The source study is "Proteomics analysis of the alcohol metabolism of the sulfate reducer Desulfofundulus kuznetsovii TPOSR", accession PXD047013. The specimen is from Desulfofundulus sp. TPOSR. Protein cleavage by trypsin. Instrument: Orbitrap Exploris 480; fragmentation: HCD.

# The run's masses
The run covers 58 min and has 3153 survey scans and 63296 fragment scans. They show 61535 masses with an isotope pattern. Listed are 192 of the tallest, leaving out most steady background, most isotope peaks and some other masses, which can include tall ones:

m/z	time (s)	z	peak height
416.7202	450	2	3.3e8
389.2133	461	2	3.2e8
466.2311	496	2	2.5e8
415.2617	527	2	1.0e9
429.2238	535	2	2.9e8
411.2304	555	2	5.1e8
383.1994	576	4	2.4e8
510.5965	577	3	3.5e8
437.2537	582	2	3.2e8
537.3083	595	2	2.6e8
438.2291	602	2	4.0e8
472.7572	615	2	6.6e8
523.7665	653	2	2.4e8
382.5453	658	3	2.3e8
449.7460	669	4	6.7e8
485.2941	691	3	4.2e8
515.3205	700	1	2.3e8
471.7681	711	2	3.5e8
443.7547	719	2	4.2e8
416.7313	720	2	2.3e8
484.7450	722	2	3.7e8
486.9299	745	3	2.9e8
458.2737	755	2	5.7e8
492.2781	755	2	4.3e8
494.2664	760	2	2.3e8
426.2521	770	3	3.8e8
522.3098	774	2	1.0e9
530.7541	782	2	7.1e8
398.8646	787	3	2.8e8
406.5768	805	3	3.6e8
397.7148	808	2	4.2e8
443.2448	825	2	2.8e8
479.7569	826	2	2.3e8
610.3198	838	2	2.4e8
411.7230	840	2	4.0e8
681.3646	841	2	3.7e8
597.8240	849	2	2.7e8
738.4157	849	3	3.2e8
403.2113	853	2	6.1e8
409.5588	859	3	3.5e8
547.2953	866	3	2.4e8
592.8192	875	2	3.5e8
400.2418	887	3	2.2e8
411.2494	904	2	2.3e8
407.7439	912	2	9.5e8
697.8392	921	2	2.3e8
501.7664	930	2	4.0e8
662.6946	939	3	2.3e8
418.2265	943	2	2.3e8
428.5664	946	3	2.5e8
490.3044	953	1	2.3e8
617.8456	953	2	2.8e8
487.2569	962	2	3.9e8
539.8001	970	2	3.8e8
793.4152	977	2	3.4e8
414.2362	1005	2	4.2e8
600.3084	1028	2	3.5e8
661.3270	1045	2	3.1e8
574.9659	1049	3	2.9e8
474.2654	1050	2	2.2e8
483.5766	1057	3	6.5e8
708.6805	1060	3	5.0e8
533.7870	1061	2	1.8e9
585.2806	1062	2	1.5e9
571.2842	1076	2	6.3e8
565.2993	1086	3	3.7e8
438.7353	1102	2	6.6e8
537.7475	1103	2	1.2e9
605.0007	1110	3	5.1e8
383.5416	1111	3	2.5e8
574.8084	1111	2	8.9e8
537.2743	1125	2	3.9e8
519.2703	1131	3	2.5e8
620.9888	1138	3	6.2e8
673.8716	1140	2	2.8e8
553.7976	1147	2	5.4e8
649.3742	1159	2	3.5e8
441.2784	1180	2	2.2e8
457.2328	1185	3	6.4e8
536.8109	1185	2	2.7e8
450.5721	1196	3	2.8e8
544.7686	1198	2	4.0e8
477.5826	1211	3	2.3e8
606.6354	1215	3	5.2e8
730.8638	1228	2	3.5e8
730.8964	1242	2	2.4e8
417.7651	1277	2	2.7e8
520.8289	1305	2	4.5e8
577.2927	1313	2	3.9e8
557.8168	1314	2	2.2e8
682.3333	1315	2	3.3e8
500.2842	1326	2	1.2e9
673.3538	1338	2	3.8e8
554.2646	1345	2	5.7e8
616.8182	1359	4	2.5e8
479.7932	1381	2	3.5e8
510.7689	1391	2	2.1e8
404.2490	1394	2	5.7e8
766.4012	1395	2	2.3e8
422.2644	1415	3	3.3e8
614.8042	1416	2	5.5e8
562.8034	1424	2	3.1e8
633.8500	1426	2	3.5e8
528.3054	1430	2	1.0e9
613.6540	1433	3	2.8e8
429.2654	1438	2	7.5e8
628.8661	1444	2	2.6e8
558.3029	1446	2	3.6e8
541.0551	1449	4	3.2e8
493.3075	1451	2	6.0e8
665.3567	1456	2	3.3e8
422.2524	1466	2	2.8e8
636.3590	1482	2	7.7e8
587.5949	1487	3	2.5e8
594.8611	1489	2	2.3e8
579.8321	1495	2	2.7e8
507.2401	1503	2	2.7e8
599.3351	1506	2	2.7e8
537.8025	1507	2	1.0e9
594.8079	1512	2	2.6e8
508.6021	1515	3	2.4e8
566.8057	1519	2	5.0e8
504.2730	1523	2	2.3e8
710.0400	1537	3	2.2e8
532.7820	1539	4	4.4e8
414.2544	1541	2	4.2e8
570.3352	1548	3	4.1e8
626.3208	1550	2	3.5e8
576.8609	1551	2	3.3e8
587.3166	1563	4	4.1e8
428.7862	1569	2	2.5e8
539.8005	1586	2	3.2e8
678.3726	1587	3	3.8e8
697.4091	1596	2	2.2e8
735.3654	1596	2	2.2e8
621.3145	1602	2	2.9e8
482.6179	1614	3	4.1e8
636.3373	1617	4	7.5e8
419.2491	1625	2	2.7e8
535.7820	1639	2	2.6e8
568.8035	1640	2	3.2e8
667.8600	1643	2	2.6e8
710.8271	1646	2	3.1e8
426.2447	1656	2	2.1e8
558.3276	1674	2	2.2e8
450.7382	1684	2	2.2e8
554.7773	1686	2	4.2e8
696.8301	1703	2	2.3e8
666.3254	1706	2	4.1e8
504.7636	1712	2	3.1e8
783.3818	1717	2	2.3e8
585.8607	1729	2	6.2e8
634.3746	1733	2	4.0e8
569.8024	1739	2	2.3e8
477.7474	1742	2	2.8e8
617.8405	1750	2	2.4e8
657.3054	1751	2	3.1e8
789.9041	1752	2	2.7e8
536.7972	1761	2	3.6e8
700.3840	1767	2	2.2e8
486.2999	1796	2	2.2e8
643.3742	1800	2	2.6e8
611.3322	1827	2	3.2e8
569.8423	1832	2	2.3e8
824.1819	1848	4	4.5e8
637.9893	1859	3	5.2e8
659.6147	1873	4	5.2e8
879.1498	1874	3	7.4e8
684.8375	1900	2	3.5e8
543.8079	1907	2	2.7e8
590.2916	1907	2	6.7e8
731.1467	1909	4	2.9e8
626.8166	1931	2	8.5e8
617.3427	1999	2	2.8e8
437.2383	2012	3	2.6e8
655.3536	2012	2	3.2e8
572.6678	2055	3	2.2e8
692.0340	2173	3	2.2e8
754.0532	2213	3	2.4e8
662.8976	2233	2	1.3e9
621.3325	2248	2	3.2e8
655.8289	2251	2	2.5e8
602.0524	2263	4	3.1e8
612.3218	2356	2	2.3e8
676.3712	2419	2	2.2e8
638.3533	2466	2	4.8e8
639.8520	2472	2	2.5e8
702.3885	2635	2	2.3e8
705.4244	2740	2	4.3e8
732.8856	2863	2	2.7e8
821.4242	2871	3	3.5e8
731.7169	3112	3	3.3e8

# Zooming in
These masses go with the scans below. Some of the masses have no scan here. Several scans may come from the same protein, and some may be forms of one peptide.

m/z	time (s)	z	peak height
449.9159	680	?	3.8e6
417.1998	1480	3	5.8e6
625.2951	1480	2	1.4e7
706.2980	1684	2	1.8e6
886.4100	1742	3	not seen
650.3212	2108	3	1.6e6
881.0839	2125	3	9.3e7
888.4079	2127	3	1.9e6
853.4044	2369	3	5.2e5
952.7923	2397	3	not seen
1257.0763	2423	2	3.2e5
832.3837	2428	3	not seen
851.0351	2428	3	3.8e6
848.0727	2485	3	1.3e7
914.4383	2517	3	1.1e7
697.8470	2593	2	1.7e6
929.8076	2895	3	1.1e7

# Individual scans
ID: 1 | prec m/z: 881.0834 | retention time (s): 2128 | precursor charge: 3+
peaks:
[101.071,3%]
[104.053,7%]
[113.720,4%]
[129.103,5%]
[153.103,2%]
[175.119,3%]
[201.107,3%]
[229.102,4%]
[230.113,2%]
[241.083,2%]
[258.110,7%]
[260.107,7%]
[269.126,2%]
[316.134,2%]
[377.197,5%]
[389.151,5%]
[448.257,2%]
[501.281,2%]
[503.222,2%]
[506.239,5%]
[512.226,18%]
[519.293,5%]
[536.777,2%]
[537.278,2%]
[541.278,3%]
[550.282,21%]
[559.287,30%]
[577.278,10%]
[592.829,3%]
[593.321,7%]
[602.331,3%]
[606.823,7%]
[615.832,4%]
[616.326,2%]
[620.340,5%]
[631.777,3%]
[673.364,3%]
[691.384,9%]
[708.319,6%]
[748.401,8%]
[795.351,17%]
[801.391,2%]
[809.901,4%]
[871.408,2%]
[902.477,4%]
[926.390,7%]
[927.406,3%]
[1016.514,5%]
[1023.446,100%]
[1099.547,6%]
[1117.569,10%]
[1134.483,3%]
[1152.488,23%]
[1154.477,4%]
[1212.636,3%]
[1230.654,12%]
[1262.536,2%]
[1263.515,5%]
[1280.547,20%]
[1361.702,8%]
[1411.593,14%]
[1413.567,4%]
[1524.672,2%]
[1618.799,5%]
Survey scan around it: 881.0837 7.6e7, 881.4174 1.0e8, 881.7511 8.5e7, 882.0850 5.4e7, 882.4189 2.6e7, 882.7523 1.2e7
Assigned peaks:
175.119: y1
377.197: y3
506.239: y4
577.278: y5
708.319: y6
795.351: y7
926.390: y8
1023.446: y9
512.226: y9++
1152.488: y10
1280.547: y11
1411.593: y12
1524.672: y13
448.257: b4
519.293: b5
620.340: b6
691.384: b7
748.401: b8
902.477: b10
1016.514: b11
1117.569: b12
559.287: b12++
1230.654: b13
615.832: b13++
1361.702: b14
1618.799: b16
809.901: b16++
503.222: y9-H2O++
1134.483: y10-H2O
1262.536: y11-H2O
1263.515: y11-NH3
631.777: y11-H2O++
501.281: b5-H2O
602.331: b6-H2O
673.364: b7-H2O
1099.547: b12-H2O
550.282: b12-H2O++
1212.636: b13-H2O
606.823: b13-H2O++
801.391: b16-NH3++
201.107: internal PM-CO
229.102: internal PM
230.113: internal TAG
258.110: internal QE
260.107: internal MQ
269.126: internal PGN
316.134: internal PMS
389.151: internal MQE
101.071: imm. Q
104.053: imm. M
Candidates, best first:
  KAFTATAGPGNTLMQEPMSMAEAMR (0.99)
Protein: 2-oxoglutarate ferredoxin oxidoreductase subunit alpha (SAMN02745219_02100, A0A1M6HUB1, Desulfofundulus thermosubterraneus)

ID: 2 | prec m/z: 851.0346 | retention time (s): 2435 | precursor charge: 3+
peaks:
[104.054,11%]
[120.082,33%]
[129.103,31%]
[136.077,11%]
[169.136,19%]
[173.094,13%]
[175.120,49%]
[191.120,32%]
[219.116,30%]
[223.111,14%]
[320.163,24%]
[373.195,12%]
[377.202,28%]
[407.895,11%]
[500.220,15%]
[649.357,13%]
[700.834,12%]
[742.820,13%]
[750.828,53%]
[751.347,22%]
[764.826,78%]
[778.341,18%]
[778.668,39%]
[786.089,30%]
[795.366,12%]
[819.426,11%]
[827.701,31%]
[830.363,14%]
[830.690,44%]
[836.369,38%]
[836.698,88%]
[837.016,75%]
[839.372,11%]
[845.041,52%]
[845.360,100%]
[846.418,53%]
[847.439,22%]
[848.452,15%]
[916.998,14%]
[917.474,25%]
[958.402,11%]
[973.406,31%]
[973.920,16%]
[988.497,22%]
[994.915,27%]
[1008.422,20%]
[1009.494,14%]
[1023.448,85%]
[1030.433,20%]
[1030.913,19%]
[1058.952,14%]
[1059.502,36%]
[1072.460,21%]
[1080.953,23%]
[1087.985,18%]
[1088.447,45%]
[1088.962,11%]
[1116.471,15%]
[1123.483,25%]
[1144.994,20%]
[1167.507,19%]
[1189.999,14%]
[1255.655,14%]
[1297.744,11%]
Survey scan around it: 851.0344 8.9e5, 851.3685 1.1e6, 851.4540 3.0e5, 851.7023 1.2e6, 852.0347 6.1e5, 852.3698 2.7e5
Assigned peaks:
175.120: y1
377.202: y3
795.366: y7
1023.448: y9
994.915: y18++
1030.433: y19++
1080.953: y20++
1116.471: y21++
219.116: b2
320.163: b3
778.341: y7-NH3
1072.460: y20-NH3++
373.195: b4-H2O
191.120: a2
845.041: p-H2O+++
845.360: p-NH3+++
104.054: imm. M
120.082: imm. F
Candidates, best first:
  AFTATAGPGNTLMQEPMSMAEAMR, carrying a calcium ion in place of two protons (+37.947 Da) at an undetermined site (0.40)
Protein: 2-oxoglutarate ferredoxin oxidoreductase subunit alpha (SAMN02745219_02100, A0A1M6HUB1, Desulfofundulus thermosubterraneus), if the peptide is right

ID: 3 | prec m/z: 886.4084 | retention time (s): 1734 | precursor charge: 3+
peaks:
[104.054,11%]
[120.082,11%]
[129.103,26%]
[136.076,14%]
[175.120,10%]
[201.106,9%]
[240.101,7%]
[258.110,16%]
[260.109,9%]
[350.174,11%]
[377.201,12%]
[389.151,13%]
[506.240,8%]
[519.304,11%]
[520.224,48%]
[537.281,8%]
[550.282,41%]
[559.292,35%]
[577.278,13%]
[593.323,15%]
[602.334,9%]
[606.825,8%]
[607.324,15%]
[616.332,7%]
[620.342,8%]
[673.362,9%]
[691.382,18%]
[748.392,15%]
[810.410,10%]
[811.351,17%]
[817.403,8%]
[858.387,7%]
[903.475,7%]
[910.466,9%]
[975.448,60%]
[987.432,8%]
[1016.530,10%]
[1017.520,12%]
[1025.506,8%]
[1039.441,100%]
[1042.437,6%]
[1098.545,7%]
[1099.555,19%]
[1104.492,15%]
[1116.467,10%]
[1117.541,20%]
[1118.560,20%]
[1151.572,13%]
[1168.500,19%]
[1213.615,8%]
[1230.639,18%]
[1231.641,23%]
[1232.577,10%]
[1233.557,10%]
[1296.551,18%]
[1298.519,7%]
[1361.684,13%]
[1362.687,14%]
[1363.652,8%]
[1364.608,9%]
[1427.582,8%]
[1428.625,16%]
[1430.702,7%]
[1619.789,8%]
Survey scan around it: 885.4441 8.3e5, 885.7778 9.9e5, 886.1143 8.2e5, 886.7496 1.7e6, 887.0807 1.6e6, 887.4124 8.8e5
Compared with scan 1, this peptide measures about 15.98 Da heavier. Recurring here: scan 1's b11, b12++, b13, b14, y1, y3, y4 and y5. Shifted by that mass, divided by the ion's charge: scan 1's y9 to 1039.441, y9++ to 520.224, y11 to 1296.551, y12 to 1427.582.
Assigned peaks:
175.120: y1
377.201: y3
506.240: y4
577.278: y5
811.351: y7
1039.441: y9
520.224: y9++
1168.500: y10
1296.551: y11
1427.582: y12
620.342: b6
691.382: b7
748.392: b8
1016.530: b11
559.292: b12++
1230.639: b13
1361.684: b14
975.448: y9-CH4SO
1104.492: y10-CH4SO
602.334: b6-H2O
673.362: b7-H2O
1099.555: b12-H2O
550.282: b12-H2O++
1213.615: b13-NH3
606.825: b13-H2O++
607.324: b13-NH3++
1233.557: b24-NH3++
240.101: internal QE-H2O
258.110: internal QE
260.109: internal MQ
389.151: internal MQE
104.054: imm. M
120.082: imm. F
1231.641: b13 iso1
1362.687: b14 iso1
Candidates, best first:
  KAFTATAGPGNTLMQEPMSM[Oxidation]AEAMR (0.85)
  KAFTATAGPGNTLMQEPM[Oxidation]SMAEAMR (0.05)
The fragments leave the site open.
Protein: 2-oxoglutarate ferredoxin oxidoreductase subunit alpha (SAMN02745219_02100, A0A1M6HUB1, Desulfofundulus thermosubterraneus)

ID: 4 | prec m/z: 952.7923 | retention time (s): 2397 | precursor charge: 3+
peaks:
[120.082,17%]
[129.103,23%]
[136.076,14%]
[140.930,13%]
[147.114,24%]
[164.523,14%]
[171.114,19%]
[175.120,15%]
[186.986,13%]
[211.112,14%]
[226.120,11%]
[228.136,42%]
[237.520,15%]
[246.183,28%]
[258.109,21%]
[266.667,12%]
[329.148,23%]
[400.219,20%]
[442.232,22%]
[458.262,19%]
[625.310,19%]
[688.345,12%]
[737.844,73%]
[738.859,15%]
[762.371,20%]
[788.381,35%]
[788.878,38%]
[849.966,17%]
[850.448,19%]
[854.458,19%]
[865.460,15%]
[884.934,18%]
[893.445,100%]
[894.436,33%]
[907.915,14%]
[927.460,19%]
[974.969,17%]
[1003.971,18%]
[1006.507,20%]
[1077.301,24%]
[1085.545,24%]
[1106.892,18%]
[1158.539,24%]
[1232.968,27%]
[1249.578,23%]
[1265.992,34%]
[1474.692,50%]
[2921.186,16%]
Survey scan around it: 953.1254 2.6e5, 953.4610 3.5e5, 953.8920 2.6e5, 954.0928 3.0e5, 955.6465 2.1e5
Assigned peaks:
175.120: y1
625.310: y4
762.371: y5
1006.507: y7
1249.578: y9
1474.692: y11
737.844: y11++
788.381: y12++
893.445: y14++
974.969: y15++
1158.539: y18++
171.114: b2
228.136: b3
688.345: b7
884.934: y14-NH3++
226.120: internal PQ
258.109: internal GAE
329.148: internal AGAE
136.076: imm. Y
788.878: y12++ iso1
Candidates, best first:
  VAGAEIM[Oxidation]YGYPITPQNEIMHYWTR (0.99)
Protein: 2-oxoglutarate ferredoxin oxidoreductase subunit alpha (SAMN02745219_02100, A0A1M6HUB1, Desulfofundulus thermosubterraneus)

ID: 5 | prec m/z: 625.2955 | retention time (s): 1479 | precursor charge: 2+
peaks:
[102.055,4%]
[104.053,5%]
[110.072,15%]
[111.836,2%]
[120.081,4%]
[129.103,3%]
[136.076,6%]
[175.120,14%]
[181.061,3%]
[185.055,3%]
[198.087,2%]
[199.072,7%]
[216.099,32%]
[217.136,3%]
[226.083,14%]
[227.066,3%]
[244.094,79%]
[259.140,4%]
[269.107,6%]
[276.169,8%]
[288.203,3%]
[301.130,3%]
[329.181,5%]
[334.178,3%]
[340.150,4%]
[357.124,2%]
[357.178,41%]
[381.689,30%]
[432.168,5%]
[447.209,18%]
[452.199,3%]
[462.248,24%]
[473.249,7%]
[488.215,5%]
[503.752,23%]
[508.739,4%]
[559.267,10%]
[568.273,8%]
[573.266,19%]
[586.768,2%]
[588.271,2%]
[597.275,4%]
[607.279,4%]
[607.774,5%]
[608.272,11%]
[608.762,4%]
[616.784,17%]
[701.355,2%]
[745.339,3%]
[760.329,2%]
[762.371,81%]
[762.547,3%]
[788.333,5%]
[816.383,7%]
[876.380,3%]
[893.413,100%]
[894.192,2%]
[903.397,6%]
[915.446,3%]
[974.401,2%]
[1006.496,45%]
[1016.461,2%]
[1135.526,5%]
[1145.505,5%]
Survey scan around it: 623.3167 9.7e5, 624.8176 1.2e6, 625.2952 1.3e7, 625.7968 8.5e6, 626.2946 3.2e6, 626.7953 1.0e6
Compared with scan 4, the neutral mass is about 1606.78 Da lighter. Shared peaks include scan 4's y1, y5 and y7.
Assigned peaks:
175.120: y1
276.169: y2
462.248: y3
762.371: y5
381.689: y5++
893.413: y6
447.209: y6++
1006.496: y7
503.752: y7++
568.273: y8++
244.094: b2
357.178: b3
488.215: b4
259.140: y2-NH3
745.339: y5-NH3
876.380: y6-NH3
559.267: y8-H2O++
226.083: b2-H2O
227.066: b2-NH3
340.150: b3-NH3
216.099: a2
329.181: a3
616.784: p-NH3++
269.107: internal MH
301.130: internal HY
102.055: imm. E
104.053: imm. M
110.072: imm. H
136.076: imm. Y
Candidates, best first:
  NEIMHYWTR (0.99)
Protein: 2-oxoglutarate ferredoxin oxidoreductase subunit alpha (SAMN02745219_02100, A0A1M6HUB1, Desulfofundulus thermosubterraneus)

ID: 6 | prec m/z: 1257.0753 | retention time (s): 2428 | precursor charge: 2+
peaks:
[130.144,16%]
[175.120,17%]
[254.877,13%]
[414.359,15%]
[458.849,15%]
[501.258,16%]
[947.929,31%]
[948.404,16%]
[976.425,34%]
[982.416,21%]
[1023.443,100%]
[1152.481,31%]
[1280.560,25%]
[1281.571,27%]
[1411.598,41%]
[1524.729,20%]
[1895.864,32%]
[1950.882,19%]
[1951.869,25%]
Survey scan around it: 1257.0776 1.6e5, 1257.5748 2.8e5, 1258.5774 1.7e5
Compared with scan 1, the neutral mass is about 128.09 Da lighter. Shared peaks include scan 1's y1, y9, y10, y11 and y12.
Assigned peaks:
175.120: y1
1023.443: y9
1152.481: y10
1280.560: y11
1411.598: y12
1950.882: y18
1281.571: y11 iso1
1951.869: y18 iso1
Candidates, best first:
  AFTATAGPGNTLMQEPMSMAEAMR (0.90)
Protein: 2-oxoglutarate ferredoxin oxidoreductase subunit alpha (SAMN02745219_02100, A0A1M6HUB1, Desulfofundulus thermosubterraneus)

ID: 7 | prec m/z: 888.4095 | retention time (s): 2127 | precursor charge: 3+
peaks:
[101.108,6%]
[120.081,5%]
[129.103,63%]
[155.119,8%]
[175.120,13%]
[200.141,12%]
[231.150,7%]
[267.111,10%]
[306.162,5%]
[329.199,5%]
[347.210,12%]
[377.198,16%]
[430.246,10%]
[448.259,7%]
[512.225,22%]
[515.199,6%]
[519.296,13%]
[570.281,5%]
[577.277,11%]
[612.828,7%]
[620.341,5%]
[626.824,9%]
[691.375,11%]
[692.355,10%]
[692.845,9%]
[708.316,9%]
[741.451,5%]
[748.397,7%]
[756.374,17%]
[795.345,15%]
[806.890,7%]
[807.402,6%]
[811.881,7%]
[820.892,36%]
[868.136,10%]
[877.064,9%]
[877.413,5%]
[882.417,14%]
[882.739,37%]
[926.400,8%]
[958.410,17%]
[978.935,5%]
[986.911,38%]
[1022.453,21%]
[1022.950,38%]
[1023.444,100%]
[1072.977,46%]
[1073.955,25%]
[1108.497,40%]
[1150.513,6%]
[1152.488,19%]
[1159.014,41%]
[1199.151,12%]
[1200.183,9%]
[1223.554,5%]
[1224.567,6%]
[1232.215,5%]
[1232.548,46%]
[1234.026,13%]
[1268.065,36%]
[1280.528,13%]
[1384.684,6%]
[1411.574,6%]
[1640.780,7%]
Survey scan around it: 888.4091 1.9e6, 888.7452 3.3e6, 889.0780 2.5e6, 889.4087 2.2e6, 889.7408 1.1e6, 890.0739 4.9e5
Assigned peaks: none made
Candidates, best first: unknown

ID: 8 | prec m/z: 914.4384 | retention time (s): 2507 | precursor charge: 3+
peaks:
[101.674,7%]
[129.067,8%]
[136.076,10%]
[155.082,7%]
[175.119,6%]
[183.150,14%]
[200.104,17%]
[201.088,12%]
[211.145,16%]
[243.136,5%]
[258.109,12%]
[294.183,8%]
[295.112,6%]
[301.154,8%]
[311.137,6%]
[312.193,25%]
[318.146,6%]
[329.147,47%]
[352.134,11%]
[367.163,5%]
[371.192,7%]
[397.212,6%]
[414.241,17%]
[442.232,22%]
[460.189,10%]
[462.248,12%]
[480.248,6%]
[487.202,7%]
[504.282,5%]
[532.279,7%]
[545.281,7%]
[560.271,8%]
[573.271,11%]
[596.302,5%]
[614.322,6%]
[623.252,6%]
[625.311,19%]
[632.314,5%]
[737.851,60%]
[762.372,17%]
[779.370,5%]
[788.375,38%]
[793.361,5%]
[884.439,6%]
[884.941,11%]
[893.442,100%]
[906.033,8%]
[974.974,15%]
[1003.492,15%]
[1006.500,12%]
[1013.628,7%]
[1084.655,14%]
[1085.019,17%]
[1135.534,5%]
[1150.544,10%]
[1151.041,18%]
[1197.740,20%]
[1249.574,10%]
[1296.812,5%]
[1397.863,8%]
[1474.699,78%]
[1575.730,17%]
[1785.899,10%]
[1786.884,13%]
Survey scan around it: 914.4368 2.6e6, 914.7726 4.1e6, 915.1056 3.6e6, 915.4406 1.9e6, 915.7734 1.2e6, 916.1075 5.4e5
Compared with scan 5, the neutral mass is about 1491.72 Da heavier. The peaks in common include scan 5's y1, y3, y5 and y7.
Assigned peaks:
175.119: y1
462.248: y3
625.311: y4
762.372: y5
1006.500: y7
1135.534: y8
1249.574: y9
1474.699: y11
737.851: y11++
1575.730: y12
788.375: y12++
1785.899: y14
893.442: y14++
974.974: y15++
1003.492: y16++
1085.019: y17++
1150.544: y18++
129.067: b2
200.104: b3
329.147: b4
442.232: b5
573.271: b6
793.361: b8
779.370: y12-H2O++
884.439: y14-H2O++
884.941: y14-NH3++
311.137: b4-H2O
301.154: a4
545.281: a6
183.150: internal PI-CO
201.088: internal AE
211.145: internal PI
243.136: internal EI
258.109: internal GAE
294.183: internal PIT-H2O
295.112: internal MY
312.193: internal PIT
318.146: internal GYP
352.134: internal MYG
371.192: internal GAEI
136.076: imm. Y
1151.041: y18++ iso1
Candidates, best first:
  AGAEIMYGYPITPQNEIMHYWTR (0.99)
Protein: 2-oxoglutarate ferredoxin oxidoreductase subunit alpha (SAMN02745219_02100, A0A1M6HUB1, Desulfofundulus thermosubterraneus)

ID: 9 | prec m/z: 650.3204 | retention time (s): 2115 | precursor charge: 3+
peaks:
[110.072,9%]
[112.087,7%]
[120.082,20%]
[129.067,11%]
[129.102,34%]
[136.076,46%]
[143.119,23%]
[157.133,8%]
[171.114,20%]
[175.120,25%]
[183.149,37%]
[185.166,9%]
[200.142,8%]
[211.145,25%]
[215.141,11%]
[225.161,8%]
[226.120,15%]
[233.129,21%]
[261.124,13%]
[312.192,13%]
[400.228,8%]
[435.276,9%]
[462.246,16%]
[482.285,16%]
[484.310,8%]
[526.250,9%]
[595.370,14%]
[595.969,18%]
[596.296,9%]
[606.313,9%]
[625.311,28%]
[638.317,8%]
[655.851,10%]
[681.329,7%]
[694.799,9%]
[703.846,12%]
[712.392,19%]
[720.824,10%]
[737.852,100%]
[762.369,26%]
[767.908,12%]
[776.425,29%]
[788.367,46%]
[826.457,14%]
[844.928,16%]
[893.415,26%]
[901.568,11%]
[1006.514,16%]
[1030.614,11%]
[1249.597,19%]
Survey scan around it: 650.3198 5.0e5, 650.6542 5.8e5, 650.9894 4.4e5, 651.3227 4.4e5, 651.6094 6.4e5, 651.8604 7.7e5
Against scan 5, the neutral mass is about 699.36 Da heavier. Shared peaks include that scan's y1, y3, y5 and y6.
Assigned peaks:
175.120: y1
462.246: y3
625.311: y4
762.369: y5
893.415: y6
1249.597: y9
737.852: y11++
788.367: y12++
844.928: y13++
595.969: y14+++
261.124: b2
233.129: a2
183.149: internal PI-CO
211.145: internal PI
215.141: internal IT
226.120: internal PQ
312.192: internal PIT
110.072: imm. H
112.087: imm. R-NH3
136.076: imm. Y
Candidates, best first:
  YPITPQNEIMHYWTR (0.99)
Protein: 2-oxoglutarate ferredoxin oxidoreductase subunit alpha (SAMN02745219_02100, A0A1M6HUB1, Desulfofundulus thermosubterraneus)

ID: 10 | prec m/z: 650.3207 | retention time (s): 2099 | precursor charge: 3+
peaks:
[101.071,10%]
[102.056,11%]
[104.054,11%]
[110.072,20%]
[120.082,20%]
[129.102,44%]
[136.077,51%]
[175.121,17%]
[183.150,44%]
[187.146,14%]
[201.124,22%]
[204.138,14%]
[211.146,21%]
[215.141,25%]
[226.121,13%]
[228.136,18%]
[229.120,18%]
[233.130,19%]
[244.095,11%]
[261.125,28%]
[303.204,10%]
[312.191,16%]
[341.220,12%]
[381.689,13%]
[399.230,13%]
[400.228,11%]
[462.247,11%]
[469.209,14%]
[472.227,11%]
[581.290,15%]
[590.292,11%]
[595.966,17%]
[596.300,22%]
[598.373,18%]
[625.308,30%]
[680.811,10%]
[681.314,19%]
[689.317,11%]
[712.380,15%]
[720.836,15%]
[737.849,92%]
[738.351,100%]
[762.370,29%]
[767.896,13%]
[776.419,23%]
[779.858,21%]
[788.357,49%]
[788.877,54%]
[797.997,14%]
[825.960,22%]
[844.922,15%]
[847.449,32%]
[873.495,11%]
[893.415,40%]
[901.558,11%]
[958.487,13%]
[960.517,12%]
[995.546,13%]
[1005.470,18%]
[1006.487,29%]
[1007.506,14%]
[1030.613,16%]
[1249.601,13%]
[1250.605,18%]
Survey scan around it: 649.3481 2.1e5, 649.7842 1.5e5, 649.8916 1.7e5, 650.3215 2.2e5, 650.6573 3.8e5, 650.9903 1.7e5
Same precursor as scan 9 and at about the same time. Shared peaks include that scan's y4, y5, y6, y9, y11++, y12++, y13++ and y14+++.
Assigned peaks:
175.121: y1
462.247: y3
625.308: y4
762.370: y5
381.689: y5++
893.415: y6
1006.487: y7
1249.601: y9
689.317: y10++
737.849: y11++
788.357: y12++
844.922: y13++
595.966: y14+++
261.125: b2
680.811: y10-NH3++
779.858: y12-NH3++
233.130: a2
312.191: internal PIT
469.209: internal PQNE
101.071: imm. Q
102.056: imm. E
104.054: imm. M
110.072: imm. H
136.077: imm. Y
596.300: y14+++ iso1
738.351: y11++ iso1
1250.605: y9 iso1
Candidates, best first:
  YPITPQNEIMHYWTR (0.99)
Protein: 2-oxoglutarate ferredoxin oxidoreductase subunit alpha (SAMN02745219_02100, A0A1M6HUB1, Desulfofundulus thermosubterraneus)

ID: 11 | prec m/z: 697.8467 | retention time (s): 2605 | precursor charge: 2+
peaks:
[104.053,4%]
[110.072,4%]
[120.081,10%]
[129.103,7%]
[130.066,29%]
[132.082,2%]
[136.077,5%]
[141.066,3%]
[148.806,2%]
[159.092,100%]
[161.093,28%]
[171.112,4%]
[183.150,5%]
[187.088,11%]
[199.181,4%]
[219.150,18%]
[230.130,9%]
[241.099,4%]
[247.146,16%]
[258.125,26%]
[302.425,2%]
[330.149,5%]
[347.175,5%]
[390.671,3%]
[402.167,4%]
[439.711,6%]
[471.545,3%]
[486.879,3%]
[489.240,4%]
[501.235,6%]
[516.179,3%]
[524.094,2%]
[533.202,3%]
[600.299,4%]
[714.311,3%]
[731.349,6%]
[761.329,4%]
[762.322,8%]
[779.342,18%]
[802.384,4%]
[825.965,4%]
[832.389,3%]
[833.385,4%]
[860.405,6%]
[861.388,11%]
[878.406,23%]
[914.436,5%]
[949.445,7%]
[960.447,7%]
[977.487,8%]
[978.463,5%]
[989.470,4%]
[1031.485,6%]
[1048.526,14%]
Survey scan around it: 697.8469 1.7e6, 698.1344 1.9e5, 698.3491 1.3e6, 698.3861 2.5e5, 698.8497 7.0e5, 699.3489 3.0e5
Assigned peaks:
161.093: y2
347.175: y3
247.146: b2
779.342: b7
878.406: b8
977.487: b9
1048.526: b10
761.329: b7-H2O
762.322: b7-NH3
860.405: b8-H2O
861.388: b8-NH3
960.447: b9-NH3
1031.485: b10-NH3
219.150: a2
171.112: internal VA
230.130: internal AW-CO
258.125: internal AW
402.167: internal TGNE
104.053: imm. M
120.081: imm. F
159.092: imm. W
Candidates, best first:
  VFMTGNEVVAWAA (0.99)
Protein: 2-oxoglutarate ferredoxin oxidoreductase subunit alpha (SAMN02745219_02100, A0A1M6HUB1, Desulfofundulus thermosubterraneus)

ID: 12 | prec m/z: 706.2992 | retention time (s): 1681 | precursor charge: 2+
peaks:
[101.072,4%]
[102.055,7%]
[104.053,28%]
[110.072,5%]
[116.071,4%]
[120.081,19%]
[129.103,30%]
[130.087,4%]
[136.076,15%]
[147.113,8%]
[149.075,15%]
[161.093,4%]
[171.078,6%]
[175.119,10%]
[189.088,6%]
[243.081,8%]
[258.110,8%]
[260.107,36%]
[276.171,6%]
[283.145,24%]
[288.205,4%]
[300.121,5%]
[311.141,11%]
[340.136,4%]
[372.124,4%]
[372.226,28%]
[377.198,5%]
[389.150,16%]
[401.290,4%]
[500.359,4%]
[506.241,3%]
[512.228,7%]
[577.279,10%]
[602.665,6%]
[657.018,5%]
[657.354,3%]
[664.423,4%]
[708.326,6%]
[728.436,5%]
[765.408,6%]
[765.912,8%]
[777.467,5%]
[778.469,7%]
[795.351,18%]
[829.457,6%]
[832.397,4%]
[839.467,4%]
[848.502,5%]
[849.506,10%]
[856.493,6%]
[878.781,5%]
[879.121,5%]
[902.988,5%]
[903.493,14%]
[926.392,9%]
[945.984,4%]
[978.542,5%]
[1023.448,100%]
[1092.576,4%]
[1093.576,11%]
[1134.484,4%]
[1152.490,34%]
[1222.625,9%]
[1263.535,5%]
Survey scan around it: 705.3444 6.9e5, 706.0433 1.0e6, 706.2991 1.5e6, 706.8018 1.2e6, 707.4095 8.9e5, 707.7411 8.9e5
Compared with scan 6, this peptide measures about 1101.55 Da lighter. The peaks in common include scan 6's y1, y9 and y10.
Assigned peaks:
175.119: y1
377.198: y3
506.241: y4
577.279: y5
708.326: y6
795.351: y7
926.392: y8
1023.448: y9
512.228: y9++
1152.490: y10
260.107: b2
389.150: b3
1134.484: y10-H2O
243.081: b2-NH3
372.124: b3-NH3
258.110: internal QE
101.072: imm. Q
102.055: imm. E
104.053: imm. M
Candidates, best first:
  MQEPMSMAEAMR (0.99)
Protein: 2-oxoglutarate ferredoxin oxidoreductase subunit alpha (SAMN02745219_02100, A0A1M6HUB1, Desulfofundulus thermosubterraneus)

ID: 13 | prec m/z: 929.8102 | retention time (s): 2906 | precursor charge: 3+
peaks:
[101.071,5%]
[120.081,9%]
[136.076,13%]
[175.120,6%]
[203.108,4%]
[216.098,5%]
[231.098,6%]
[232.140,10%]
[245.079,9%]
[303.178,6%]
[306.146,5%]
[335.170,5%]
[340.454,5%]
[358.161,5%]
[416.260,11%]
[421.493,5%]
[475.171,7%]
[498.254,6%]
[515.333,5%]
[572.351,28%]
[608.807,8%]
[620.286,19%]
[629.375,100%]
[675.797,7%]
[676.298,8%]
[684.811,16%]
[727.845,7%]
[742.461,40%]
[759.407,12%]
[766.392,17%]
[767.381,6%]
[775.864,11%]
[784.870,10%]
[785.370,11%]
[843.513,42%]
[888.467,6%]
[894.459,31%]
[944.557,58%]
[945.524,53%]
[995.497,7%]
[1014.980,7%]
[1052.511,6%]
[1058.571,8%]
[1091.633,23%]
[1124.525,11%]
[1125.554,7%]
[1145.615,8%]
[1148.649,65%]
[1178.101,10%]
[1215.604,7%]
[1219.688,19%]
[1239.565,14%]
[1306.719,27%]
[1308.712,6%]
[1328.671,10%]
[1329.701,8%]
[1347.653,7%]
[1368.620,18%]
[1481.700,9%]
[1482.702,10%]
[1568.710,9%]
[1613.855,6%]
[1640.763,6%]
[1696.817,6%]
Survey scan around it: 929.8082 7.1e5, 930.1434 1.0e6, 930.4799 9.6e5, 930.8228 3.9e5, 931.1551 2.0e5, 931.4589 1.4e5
Assigned peaks: none made
Candidates, best first: no reliable match

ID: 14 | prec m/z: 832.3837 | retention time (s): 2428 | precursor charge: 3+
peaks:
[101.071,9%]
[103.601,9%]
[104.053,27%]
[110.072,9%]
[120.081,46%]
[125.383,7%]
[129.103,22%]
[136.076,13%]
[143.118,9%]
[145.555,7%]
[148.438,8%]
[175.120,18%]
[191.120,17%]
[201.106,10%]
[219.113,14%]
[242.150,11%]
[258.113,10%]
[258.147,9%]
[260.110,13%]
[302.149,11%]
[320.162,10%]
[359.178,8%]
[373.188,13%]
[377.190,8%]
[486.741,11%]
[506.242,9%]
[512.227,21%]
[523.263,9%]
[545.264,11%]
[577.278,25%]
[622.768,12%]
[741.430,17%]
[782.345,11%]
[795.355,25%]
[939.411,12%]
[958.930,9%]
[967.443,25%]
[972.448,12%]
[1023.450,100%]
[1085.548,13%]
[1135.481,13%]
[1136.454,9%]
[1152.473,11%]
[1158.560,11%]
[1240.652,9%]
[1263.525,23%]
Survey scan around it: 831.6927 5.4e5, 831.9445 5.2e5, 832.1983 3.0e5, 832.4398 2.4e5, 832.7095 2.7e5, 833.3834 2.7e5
Assigned peaks:
175.120: y1
506.242: y4
577.278: y5
795.355: y7
1023.450: y9
512.227: y9++
219.113: b2
320.162: b3
1263.525: y11-NH3
201.106: b2-H2O
302.149: b3-H2O
373.188: b4-H2O
191.120: a2
260.110: internal MQ
101.071: imm. Q
104.053: imm. M
120.081: imm. F
Candidates, best first:
  AFTATAGPGNT[Dehydrated]LMQEPMSMAEAMR (0.20)
  AFTAT[Dehydrated]AGPGNTLMQEPMSMAEAMR (0.15)
The fragments leave the site open.
Protein: 2-oxoglutarate ferredoxin oxidoreductase subunit alpha (SAMN02745219_02100, A0A1M6HUB1, Desulfofundulus thermosubterraneus), if the peptide is right

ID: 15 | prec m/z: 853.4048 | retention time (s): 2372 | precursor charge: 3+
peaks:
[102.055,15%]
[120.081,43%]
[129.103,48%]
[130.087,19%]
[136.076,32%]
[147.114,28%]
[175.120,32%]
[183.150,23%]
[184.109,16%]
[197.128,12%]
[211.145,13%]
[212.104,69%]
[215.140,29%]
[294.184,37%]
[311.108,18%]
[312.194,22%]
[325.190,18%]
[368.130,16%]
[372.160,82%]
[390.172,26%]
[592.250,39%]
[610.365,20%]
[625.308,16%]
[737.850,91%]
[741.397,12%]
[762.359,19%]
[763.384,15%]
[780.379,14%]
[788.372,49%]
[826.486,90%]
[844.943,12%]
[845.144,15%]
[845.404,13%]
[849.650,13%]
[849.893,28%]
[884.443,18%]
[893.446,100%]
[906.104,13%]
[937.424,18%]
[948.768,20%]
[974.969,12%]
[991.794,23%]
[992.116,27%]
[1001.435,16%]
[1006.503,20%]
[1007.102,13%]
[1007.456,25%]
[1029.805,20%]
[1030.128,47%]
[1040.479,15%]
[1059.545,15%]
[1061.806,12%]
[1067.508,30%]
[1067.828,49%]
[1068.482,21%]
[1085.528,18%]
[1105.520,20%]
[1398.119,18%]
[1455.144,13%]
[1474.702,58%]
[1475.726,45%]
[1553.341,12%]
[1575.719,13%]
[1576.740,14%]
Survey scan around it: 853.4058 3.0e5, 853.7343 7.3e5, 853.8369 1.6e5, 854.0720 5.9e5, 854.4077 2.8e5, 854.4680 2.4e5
Compared with scan 4, this peptide measures about 298.16 Da lighter. The peaks in common include that scan's y4, y5, y7, y11, y11++, y12++, y14++ and y15++. Shifted by that mass: that scan's b7 to 390.172 (b3 here).
Assigned peaks:
175.120: y1
625.308: y4
762.359: y5
1006.503: y7
1474.702: y11
737.850: y11++
1575.719: y12
788.372: y12++
893.446: y14++
974.969: y15++
390.172: b3
884.443: y14-H2O++
372.160: b3-H2O
592.250: b5-H2O
1040.479: b17-NH3++
102.055: a1
215.140: a2
294.184: internal PIT-H2O
312.194: internal PIT
368.130: internal M[Oxidation]YG
136.076: imm. Y
Candidates, best first:
  EIM[Oxidation]YGYPITPQNEIMHYWTR (0.90)
Protein: 2-oxoglutarate ferredoxin oxidoreductase subunit alpha (SAMN02745219_02100, A0A1M6HUB1, Desulfofundulus thermosubterraneus)

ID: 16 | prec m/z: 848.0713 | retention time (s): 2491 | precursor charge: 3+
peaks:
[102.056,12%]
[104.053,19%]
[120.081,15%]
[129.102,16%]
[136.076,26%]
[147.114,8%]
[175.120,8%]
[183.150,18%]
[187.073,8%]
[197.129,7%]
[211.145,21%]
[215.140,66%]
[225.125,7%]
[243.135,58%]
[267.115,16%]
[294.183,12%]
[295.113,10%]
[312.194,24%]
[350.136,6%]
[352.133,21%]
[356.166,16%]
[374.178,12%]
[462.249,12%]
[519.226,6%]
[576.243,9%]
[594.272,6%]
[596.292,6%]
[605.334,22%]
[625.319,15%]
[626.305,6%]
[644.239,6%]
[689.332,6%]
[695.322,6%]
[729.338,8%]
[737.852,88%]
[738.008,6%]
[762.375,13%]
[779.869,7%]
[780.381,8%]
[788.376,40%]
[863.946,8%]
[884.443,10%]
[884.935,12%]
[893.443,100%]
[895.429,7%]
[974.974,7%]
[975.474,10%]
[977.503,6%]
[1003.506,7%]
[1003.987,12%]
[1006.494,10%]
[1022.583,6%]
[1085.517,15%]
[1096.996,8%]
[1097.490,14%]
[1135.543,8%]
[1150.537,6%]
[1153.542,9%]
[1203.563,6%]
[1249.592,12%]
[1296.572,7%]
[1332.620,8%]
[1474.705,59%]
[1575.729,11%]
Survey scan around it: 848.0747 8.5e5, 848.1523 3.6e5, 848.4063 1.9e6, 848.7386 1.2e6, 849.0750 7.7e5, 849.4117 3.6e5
Relative to scan 15, this peptide measures about 16.00 Da lighter. Recurring here: that scan's y5, y7, y11, y11++, y12, y12++, y14++ and y15++. Shifted by that mass: that scan's b3 to 374.178.
Assigned peaks:
175.120: y1
462.249: y3
625.319: y4
762.375: y5
1006.494: y7
1135.543: y8
1249.592: y9
689.332: y10++
1474.705: y11
737.852: y11++
1575.729: y12
788.376: y12++
893.443: y14++
974.974: y15++
1003.506: y16++
1150.537: y18++
243.135: b2
374.178: b3
594.272: b5
729.338: y11-NH3++
779.869: y12-NH3++
884.443: y14-H2O++
884.935: y14-NH3++
225.125: b2-H2O
356.166: b3-H2O
519.226: b4-H2O
576.243: b5-H2O
102.056: a1
215.140: a2
183.150: internal PI-CO
211.145: internal PI
294.183: internal PIT-H2O
295.113: internal MY
312.194: internal PIT
352.133: internal MYG
104.053: imm. M
136.076: imm. Y
975.474: y15++ iso1
Candidates, best first:
  EIMYGYPITPQNEIMHYWTR (0.99)
Protein: 2-oxoglutarate ferredoxin oxidoreductase subunit alpha (SAMN02745219_02100, A0A1M6HUB1, Desulfofundulus thermosubterraneus)

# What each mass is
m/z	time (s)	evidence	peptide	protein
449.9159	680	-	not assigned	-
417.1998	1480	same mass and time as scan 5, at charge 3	NEIMHYWTR	2-oxoglutarate ferredoxin oxidoreductase subunit alpha (A0A1M6HUB1)
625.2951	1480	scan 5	NEIMHYWTR	2-oxoglutarate ferredoxin oxidoreductase subunit alpha (A0A1M6HUB1)
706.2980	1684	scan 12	MQEPMSMAEAMR	2-oxoglutarate ferredoxin oxidoreductase subunit alpha (A0A1M6HUB1)
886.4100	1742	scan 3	KAFTATAGPGNTLMQEPMSM[Oxidation]AEAMR (site uncertain)	2-oxoglutarate ferredoxin oxidoreductase subunit alpha (A0A1M6HUB1)
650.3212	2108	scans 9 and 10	YPITPQNEIMHYWTR	2-oxoglutarate ferredoxin oxidoreductase subunit alpha (A0A1M6HUB1)
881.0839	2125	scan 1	KAFTATAGPGNTLMQEPMSMAEAMR	2-oxoglutarate ferredoxin oxidoreductase subunit alpha (A0A1M6HUB1)
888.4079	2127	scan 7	not assigned	-
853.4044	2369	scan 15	EIM[Oxidation]YGYPITPQNEIMHYWTR	2-oxoglutarate ferredoxin oxidoreductase subunit alpha (A0A1M6HUB1)
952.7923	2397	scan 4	VAGAEIM[Oxidation]YGYPITPQNEIMHYWTR	2-oxoglutarate ferredoxin oxidoreductase subunit alpha (A0A1M6HUB1)
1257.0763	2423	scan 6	AFTATAGPGNTLMQEPMSMAEAMR	2-oxoglutarate ferredoxin oxidoreductase subunit alpha (A0A1M6HUB1)
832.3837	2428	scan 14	AFTATAGPGNT[Dehydrated]LMQEPMSMAEAMR (only a guess)	2-oxoglutarate ferredoxin oxidoreductase subunit alpha (A0A1M6HUB1), if the peptide is right
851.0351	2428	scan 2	AFTATAGPGNTLMQEPMSMAEAMR with a calcium ion in place of two protons (+37.947 Da); the site is not settled (only a guess)	2-oxoglutarate ferredoxin oxidoreductase subunit alpha (A0A1M6HUB1), if the peptide is right
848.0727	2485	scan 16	EIMYGYPITPQNEIMHYWTR	2-oxoglutarate ferredoxin oxidoreductase subunit alpha (A0A1M6HUB1)
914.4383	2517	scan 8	AGAEIMYGYPITPQNEIMHYWTR	2-oxoglutarate ferredoxin oxidoreductase subunit alpha (A0A1M6HUB1)
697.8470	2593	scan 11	VFMTGNEVVAWAA	2-oxoglutarate ferredoxin oxidoreductase subunit alpha (A0A1M6HUB1)
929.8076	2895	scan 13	not assigned	-

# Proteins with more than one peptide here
- Scans 1, 3, 4, 5, 6, 8, 9, 10, 11, 12, 15 and 16: 9 peptides of 2-oxoglutarate ferredoxin oxidoreductase subunit alpha (SAMN02745219_02100, A0A1M6HUB1, Desulfofundulus thermosubterraneus). These scans cover residues 12-24, 26-49 and 80-104 of its 362 residues. Scans 2 and 14 may belong here too.